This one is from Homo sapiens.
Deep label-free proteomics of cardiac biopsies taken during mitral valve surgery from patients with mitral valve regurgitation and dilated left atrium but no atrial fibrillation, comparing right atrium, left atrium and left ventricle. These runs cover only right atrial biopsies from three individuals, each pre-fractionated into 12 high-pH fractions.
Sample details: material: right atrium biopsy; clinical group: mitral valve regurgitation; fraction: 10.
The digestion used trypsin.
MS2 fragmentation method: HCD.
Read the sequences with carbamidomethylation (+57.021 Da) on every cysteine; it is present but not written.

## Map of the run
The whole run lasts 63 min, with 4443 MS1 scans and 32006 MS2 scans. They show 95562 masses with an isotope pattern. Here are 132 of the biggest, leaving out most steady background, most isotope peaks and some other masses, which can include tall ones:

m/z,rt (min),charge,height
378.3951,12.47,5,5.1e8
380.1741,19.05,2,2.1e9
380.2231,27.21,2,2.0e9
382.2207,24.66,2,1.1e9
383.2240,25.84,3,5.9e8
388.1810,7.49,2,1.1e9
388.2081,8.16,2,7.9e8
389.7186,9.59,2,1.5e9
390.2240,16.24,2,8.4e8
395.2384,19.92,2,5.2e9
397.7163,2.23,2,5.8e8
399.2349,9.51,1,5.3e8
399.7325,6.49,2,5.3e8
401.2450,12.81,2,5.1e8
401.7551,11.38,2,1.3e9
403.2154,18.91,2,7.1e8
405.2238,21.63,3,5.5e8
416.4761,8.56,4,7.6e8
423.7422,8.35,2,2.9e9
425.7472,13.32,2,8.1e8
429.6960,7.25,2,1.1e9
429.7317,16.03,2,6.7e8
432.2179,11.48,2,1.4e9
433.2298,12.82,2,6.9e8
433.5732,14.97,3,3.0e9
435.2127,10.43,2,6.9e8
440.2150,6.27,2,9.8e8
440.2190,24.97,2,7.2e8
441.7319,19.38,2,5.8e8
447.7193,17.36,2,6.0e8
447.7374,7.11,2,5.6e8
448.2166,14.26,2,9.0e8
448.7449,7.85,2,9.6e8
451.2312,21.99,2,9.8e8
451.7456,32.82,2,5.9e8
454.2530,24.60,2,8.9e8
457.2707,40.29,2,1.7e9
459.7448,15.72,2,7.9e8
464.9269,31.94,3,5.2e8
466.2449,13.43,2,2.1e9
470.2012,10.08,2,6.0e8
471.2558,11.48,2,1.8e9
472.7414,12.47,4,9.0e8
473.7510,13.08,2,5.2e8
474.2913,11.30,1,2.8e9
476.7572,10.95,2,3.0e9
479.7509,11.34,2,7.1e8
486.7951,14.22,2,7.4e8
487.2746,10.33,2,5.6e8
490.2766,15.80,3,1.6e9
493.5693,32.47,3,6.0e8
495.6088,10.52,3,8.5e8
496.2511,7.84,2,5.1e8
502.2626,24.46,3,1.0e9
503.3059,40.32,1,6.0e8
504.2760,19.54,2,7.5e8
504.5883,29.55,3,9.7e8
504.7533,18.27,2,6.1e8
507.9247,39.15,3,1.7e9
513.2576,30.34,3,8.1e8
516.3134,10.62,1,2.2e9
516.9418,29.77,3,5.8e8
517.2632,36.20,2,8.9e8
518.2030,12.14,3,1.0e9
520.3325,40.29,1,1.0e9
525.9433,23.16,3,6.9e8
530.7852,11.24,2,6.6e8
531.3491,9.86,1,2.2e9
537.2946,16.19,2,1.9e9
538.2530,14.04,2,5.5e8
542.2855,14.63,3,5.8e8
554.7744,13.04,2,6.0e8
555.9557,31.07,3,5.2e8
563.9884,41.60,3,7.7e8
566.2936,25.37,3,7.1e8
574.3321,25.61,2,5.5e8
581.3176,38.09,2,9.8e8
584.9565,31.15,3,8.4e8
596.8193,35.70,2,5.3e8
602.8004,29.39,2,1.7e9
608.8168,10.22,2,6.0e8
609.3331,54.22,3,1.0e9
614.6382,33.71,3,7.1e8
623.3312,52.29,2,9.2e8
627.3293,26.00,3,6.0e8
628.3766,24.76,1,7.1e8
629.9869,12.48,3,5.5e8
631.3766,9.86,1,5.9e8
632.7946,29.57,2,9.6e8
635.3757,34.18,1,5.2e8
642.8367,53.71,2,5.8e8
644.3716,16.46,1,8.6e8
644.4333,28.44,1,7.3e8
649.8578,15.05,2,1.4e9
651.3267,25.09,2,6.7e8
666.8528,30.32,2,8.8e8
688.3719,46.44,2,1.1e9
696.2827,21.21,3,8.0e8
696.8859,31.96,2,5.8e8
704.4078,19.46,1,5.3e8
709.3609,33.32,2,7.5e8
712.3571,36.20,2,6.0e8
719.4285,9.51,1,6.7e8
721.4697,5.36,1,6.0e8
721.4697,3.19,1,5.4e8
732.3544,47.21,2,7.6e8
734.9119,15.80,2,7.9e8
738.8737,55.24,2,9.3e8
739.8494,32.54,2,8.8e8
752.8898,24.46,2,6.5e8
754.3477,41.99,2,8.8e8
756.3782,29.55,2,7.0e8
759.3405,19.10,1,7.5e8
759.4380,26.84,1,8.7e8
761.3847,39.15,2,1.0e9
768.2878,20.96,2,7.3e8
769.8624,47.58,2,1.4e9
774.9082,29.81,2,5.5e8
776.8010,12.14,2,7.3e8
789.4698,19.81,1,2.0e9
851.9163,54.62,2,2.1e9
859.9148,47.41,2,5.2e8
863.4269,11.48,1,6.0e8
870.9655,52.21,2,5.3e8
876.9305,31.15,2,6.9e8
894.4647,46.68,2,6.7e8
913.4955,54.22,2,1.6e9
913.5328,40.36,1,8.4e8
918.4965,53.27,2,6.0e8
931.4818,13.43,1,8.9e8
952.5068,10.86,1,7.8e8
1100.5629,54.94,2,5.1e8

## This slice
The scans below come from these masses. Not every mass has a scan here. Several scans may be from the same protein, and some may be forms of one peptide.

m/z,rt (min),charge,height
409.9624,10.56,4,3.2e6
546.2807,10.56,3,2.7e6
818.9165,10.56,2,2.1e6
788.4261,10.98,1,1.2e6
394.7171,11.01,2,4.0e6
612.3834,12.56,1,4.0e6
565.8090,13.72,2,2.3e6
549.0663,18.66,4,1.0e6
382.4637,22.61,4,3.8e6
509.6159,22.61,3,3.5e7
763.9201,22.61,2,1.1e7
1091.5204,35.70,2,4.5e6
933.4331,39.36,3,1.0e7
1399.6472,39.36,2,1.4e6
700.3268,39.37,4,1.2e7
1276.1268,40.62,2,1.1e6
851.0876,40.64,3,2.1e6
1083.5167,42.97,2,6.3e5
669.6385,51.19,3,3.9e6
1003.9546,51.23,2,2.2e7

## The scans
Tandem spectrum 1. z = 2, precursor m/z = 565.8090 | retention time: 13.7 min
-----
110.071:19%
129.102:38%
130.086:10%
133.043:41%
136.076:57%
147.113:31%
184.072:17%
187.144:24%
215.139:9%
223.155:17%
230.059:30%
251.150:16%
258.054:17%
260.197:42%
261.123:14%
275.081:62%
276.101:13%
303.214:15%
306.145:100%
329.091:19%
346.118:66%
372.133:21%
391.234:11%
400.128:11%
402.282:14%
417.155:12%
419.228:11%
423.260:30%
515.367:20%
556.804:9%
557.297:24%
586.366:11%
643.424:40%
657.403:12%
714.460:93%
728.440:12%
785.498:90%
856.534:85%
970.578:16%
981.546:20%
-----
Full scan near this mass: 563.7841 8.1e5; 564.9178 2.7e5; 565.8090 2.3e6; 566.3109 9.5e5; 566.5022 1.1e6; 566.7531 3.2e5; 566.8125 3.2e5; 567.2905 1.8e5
Interpretation: CNAAAQLVRK (99%)
From: Titin (TTN, Q8WZ42)
Fragment annotation: y1 at 147.113, y2 at 303.214, y3 at 402.282, y4 at 515.367, y5 at 643.424, y6 at 714.460, y7 at 785.498, y8 at 856.534, y9 at 970.578, b2 at 275.081, b3 at 346.118, b4 at 417.155, y1-H2O at 129.102, y1-NH3 at 130.086, b2-NH3 at 258.054, b3-NH3 at 329.091, b4-NH3 at 400.128, a1 at 133.043, precursor-H2O²⁺ at 556.804, precursor-NH3²⁺ at 557.297

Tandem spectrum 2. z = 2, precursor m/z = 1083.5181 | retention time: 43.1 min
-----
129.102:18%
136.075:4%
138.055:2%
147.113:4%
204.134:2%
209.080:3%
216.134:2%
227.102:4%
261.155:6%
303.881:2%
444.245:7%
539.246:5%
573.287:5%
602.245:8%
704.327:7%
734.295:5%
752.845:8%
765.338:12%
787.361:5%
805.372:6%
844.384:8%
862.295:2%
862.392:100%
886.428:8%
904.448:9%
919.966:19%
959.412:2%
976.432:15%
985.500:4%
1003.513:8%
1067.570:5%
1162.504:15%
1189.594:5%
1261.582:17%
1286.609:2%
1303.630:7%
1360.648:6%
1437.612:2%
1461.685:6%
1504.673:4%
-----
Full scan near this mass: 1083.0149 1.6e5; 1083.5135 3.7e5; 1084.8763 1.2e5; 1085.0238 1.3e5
Interpretation: VSKEEMTVVWNPPEYDGGK via the M+1 peak (99%)
From: Titin (TTN, Q8WZ42)
Fragment annotation: y1 at 147.113, y2 at 204.134, y3 at 261.155, y5 at 539.246, y7 at 765.338, y8 at 862.392, y9 at 976.432, y10 at 1162.504, y11 at 1261.582, y12 at 1360.648, y13 at 1461.685, b4 at 444.245, b5 at 573.287, b6 at 704.327, b7 at 805.372, b8 at 904.448, b9 at 1003.513, b10 at 1189.594, b11 at 1303.630, y1-H2O at 129.102, y8-H2O at 844.384, y9-NH3 at 959.412, b7-H2O at 787.361, b8-H2O at 886.428, b9-H2O at 985.500, b11-NH3 at 1286.609, internal-SK at 216.134, internal-PE at 227.102, internal-PPEYD at 602.245, imm Y at 136.075

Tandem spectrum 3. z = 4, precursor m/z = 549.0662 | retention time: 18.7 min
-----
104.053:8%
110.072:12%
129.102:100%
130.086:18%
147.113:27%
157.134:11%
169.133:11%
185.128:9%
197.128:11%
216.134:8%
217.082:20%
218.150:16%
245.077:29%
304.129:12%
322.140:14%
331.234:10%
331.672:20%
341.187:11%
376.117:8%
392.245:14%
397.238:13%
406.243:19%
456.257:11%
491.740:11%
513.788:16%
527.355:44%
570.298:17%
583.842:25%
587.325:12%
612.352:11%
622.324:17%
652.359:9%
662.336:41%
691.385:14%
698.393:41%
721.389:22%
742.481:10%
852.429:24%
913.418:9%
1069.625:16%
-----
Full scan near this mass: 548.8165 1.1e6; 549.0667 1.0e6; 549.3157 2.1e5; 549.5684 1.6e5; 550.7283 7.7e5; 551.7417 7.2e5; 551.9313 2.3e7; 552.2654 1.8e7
Interpretation: VRAENKIGTGPPTESKPVIAK via the M+1 peak (99%)
From: Titin (TTN, Q8WZ42)
Fragment annotation: y1 at 147.113, y2 at 218.150, y3 at 331.234, y5 at 527.355, y7 at 742.481, y10 at 1069.625, y11²⁺ at 583.842, y12²⁺ at 612.352, y14²⁺ at 691.385, b4 at 456.257, b5 at 570.298, b6 at 698.393, b7²⁺ at 406.243, b10²⁺ at 513.788, y1-H2O at 129.102, y1-NH3 at 130.086, b6-NH3²⁺ at 341.187, b7-H2O²⁺ at 397.238, b13-H2O²⁺ at 652.359, internal-IA-CO at 157.134, internal-PV-CO at 169.133, internal-IA at 185.128, internal-PV at 197.128, internal-SK at 216.134, internal-ES at 217.082

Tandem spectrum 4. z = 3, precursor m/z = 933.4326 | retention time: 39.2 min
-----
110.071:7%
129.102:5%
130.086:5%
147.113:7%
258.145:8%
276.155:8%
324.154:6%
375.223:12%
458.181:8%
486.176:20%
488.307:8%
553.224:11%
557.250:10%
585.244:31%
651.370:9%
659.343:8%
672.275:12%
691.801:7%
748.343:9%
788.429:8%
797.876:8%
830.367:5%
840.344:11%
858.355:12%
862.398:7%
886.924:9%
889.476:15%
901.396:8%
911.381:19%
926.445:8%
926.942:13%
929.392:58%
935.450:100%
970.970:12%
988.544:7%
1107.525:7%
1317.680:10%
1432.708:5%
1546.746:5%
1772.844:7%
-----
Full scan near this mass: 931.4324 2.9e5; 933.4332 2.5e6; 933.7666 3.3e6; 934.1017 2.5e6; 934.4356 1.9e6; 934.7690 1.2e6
Interpretation: TSCHVSWAPPENDGGSQVTHYIVEK (99%)
From: Titin (TTN, Q8WZ42)
Fragment annotation: y1 at 147.113, y2 at 276.155, y3 at 375.223, y4 at 488.307, y5 at 651.370, y6 at 788.429, y7 at 889.476, y8 at 988.544, y12 at 1317.680, y12²⁺ at 659.343, y13 at 1432.708, y14 at 1546.746, y16 at 1772.844, y16²⁺ at 886.924, y17²⁺ at 935.450, y18²⁺ at 970.970, y20²⁺ at 1107.525, b4 at 486.176, b5 at 585.244, b6 at 672.275, b7 at 858.355, b8 at 929.392, y1-H2O at 129.102, y1-NH3 at 130.086, y2-H2O at 258.145, y17-H2O²⁺ at 926.445, y17-NH3²⁺ at 926.942, b7-H2O at 840.344, b8-H2O at 911.381, a4 at 458.181, a5 at 557.250, a8 at 901.396, internal-PPE at 324.154, internal-PPEND at 553.224, imm H at 110.071

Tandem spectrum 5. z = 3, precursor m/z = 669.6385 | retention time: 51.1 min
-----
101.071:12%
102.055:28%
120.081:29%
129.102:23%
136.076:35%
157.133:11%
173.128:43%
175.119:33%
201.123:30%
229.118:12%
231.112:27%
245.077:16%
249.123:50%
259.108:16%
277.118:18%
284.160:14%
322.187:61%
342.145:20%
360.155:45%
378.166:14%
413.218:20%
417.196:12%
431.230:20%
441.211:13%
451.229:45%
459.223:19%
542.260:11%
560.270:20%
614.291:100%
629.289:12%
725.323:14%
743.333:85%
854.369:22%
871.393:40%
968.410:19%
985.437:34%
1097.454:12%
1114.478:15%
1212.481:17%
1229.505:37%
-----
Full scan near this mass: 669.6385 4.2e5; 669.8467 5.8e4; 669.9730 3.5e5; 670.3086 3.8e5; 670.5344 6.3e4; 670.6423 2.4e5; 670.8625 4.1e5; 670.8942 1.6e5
Interpretation: EFTVTSLDENQEYEFR (99%)
From: Titin (TTN, Q8WZ42)
Fragment annotation: y1 at 175.119, y2 at 322.187, y3 at 451.229, y4 at 614.291, y5 at 743.333, y6 at 871.393, y7 at 985.437, y8 at 1114.478, y9 at 1229.505, b2 at 277.118, b3 at 378.166, y5-H2O at 725.323, y6-NH3 at 854.369, y7-NH3 at 968.410, y8-NH3 at 1097.454, y9-NH3 at 1212.481, b2-H2O at 259.108, b3-H2O at 360.155, b4-H2O at 459.223, b5-H2O at 560.270, a1 at 102.055, a2 at 249.123, internal-TV-CO at 173.128, internal-TV at 201.123, internal-LD at 229.118, internal-DE at 245.077, internal-TSLD at 417.196, imm Q at 101.071, imm F at 120.081, imm Y at 136.076

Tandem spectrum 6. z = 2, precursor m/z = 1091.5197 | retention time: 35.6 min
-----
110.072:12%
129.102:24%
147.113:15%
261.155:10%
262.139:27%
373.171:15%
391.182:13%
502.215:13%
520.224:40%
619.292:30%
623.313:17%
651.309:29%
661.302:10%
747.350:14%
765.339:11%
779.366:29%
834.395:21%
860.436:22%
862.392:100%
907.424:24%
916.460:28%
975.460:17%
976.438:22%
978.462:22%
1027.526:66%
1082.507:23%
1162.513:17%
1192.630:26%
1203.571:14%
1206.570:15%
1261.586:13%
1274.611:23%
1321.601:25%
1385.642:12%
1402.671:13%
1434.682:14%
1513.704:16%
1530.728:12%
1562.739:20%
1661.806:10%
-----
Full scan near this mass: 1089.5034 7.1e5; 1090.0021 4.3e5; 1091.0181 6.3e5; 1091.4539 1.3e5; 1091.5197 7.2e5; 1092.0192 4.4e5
Interpretation: VSKEEM[Oxidation]TVVWNPPEYDGGK via the M+1 peak (90%)
From: Titin (TTN, Q8WZ42)
Fragment annotation: y1 at 147.113, y3 at 261.155, y7 at 765.339, y8 at 862.392, y9 at 976.438, y10 at 1162.513, y11 at 1261.586, y1-H2O at 129.102, b11-H2O²⁺ at 651.309, precursor-NH3²⁺ at 1082.507

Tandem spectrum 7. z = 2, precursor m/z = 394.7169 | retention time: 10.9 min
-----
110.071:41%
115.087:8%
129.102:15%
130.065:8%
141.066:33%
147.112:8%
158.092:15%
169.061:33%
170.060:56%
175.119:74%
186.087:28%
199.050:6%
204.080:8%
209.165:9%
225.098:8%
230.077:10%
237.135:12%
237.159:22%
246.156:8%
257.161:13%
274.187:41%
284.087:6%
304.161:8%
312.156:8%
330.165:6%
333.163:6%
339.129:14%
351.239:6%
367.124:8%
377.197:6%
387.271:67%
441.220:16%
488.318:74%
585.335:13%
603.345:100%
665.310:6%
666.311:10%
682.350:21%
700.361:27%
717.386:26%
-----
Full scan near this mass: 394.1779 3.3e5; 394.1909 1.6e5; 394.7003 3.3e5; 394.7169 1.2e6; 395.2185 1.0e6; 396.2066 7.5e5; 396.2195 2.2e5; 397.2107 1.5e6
Interpretation: ANDTLVR (99%)
From: Titin (TTN, Q8WZ42)
Fragment annotation: y1 at 175.119, y2 at 274.187, y3 at 387.271, y4 at 488.318, y5 at 603.345, y6 at 717.386, b2 at 186.087, y2-NH3 at 257.161, y5-H2O at 585.335, y6-NH3 at 700.361, b2-NH3 at 169.061, b3-NH3 at 284.087, a2 at 158.092, internal-ND at 230.077, internal-DTL-H2O at 312.156, internal-DTL at 330.165

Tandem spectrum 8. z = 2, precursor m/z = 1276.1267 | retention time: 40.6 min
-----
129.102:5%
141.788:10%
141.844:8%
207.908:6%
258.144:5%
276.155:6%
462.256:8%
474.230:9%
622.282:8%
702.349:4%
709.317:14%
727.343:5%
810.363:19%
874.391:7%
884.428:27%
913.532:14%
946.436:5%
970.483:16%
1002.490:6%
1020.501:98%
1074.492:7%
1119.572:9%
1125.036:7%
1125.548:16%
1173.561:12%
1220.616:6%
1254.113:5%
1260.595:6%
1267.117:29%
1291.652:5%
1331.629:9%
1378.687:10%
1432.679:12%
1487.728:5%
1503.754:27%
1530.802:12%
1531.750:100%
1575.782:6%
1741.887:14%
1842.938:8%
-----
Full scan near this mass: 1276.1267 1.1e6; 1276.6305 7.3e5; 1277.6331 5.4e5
Interpretation: ETSRPNW[Trp->Kynurenin]AQVSATVPITSCSVEK (85%)
From: Titin (TTN, Q8WZ42)
Fragment annotation: y2 at 276.155, y4 at 462.256, y5 at 622.282, y6 at 709.317, y7 at 810.363, y9 at 1020.501, y10 at 1119.572, y11 at 1220.616, y12 at 1291.652, y13 at 1378.687, b4 at 474.230, b8 at 946.436, b9 at 1074.492, b10 at 1173.561, b11 at 1260.595, b12 at 1331.629, b13 at 1432.679, b14 at 1531.750, b16 at 1741.887, b17 at 1842.938, y1-H2O at 129.102, y2-H2O at 258.144, y9-H2O at 1002.490, a14 at 1503.754, precursor-H2O²⁺ at 1267.117

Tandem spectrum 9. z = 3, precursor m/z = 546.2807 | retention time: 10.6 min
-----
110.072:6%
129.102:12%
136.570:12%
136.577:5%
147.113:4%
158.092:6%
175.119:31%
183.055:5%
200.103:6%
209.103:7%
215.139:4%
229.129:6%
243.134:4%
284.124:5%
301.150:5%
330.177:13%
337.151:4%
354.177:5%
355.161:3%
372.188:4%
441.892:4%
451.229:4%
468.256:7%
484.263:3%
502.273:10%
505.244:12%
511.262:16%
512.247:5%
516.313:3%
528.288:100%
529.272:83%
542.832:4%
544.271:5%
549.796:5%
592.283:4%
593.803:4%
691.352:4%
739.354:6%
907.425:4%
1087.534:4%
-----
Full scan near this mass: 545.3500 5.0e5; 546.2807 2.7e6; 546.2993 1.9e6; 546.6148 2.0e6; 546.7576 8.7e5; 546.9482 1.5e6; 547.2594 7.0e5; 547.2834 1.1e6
Interpretation: IEAHVYGKPHPTCK (90%)
From: Titin (TTN, Q8WZ42)
Fragment annotation: y1 at 147.113, y4 at 505.244, y6 at 739.354, y9 at 1087.534, y9²⁺ at 544.271, y10²⁺ at 593.803, y11³⁺ at 441.892, b2 at 243.134, b4 at 451.229, y1-H2O at 129.102, a2 at 215.139, imm H at 110.072

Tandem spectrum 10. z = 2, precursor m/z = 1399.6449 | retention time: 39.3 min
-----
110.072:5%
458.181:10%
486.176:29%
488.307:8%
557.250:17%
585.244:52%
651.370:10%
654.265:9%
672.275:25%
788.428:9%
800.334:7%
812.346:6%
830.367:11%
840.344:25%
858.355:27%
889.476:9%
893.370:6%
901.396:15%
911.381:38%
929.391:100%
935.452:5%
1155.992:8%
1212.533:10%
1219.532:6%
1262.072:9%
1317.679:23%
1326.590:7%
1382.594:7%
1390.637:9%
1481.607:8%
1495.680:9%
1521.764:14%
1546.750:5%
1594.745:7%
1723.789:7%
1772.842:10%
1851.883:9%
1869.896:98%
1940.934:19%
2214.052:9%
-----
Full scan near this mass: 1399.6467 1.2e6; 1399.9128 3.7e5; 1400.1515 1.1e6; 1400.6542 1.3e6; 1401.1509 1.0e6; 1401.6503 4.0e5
Same neutral mass as scan 4, in a different charge state and at about the same time. Shared peaks include scan 4's y4, y5, y6, y7, y12, y14, y16 and y17²⁺.
Interpretation: TSCHVSWAPPENDGGSQVTHYIVEK (99%)
From: Titin (TTN, Q8WZ42)
Fragment annotation: y4 at 488.307, y5 at 651.370, y6 at 788.428, y7 at 889.476, y12 at 1317.679, y14 at 1546.750, y16 at 1772.842, y17 at 1869.896, y17²⁺ at 935.452, y18 at 1940.934, y20 at 2214.052, b4 at 486.176, b5 at 585.244, b6 at 672.275, b7 at 858.355, b8 at 929.391, b13 at 1481.607, b21²⁺ at 1155.992, b22²⁺ at 1212.533, b23²⁺ at 1262.072, b24²⁺ at 1326.590, y17-H2O at 1851.883, b6-H2O at 654.265, b7-H2O at 840.344, b8-H2O at 911.381, a4 at 458.181, a5 at 557.250, a8 at 901.396, precursor-H2O²⁺ at 1390.637, imm H at 110.072

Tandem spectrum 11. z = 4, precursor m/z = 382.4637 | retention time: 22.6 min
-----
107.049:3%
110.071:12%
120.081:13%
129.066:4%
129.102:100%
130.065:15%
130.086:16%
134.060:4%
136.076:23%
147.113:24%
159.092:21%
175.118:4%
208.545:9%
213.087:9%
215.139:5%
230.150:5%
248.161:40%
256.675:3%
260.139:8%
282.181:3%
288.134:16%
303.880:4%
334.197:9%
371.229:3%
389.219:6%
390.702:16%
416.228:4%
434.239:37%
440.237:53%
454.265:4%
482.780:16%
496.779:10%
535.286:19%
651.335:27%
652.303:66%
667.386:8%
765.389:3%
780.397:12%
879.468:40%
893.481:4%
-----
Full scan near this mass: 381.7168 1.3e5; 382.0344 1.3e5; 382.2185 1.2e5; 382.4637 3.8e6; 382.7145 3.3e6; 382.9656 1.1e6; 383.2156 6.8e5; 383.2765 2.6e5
Interpretation: VKGRPEPDITWTK (99%)
From: Titin (TTN, Q8WZ42)
Fragment annotation: y1 at 147.113, y2 at 248.161, y3 at 434.239, y4 at 535.286, b6 at 667.386, b6²⁺ at 334.197, b8 at 879.468, b8²⁺ at 440.237, b9²⁺ at 496.779, y1-H2O at 129.102, y1-NH3 at 130.086, y2-H2O at 230.150, y3-H2O at 416.228, internal-PD at 213.087, internal-IT at 215.139, internal-TW-CO at 260.139, internal-TW at 288.134, imm W at 159.092

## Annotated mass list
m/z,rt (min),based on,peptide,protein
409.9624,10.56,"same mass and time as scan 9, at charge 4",IEAHVYGKPHPTCK,TTN
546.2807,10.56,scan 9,IEAHVYGKPHPTCK,TTN
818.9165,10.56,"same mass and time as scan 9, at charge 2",IEAHVYGKPHPTCK,TTN
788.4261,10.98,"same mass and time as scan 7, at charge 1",ANDTLVR,TTN
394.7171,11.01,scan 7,ANDTLVR,TTN
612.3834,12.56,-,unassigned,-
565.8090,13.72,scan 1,CNAAAQLVRK,TTN
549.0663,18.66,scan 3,VRAENKIGTGPPTESKPVIAK via the M+1 peak,TTN
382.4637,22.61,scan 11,VKGRPEPDITWTK,TTN
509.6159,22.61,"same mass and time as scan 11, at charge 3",VKGRPEPDITWTK,TTN
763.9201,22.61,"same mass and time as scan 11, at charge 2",VKGRPEPDITWTK,TTN
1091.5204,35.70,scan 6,VSKEEM[Oxidation]TVVWNPPEYDGGK via the M+1 peak,TTN
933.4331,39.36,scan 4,TSCHVSWAPPENDGGSQVTHYIVEK,TTN
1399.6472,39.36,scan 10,TSCHVSWAPPENDGGSQVTHYIVEK,TTN
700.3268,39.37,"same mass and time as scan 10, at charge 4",TSCHVSWAPPENDGGSQVTHYIVEK,TTN
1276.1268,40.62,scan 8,ETSRPNW[Trp->Kynurenin]AQVSATVPITSCSVEK,TTN
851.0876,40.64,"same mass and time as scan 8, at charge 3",ETSRPNW[Trp->Kynurenin]AQVSATVPITSCSVEK,TTN
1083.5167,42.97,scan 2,VSKEEMTVVWNPPEYDGGK via the M+1 peak,TTN
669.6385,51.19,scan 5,EFTVTSLDENQEYEFR,TTN
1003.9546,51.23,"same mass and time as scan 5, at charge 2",EFTVTSLDENQEYEFR,TTN

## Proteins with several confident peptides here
- Scans 1, 2, 3, 4, 5, 6, 7, 8, 9, 10 and 11: 9 peptides of Titin (TTN, Q8WZ42). These scans cover residues 18859-18871, 19297-19317, 19334-19352, 19478-19503, 19640-19664, 19845-19858, 20068-20074 and 20356-20378 of its 34350 residues.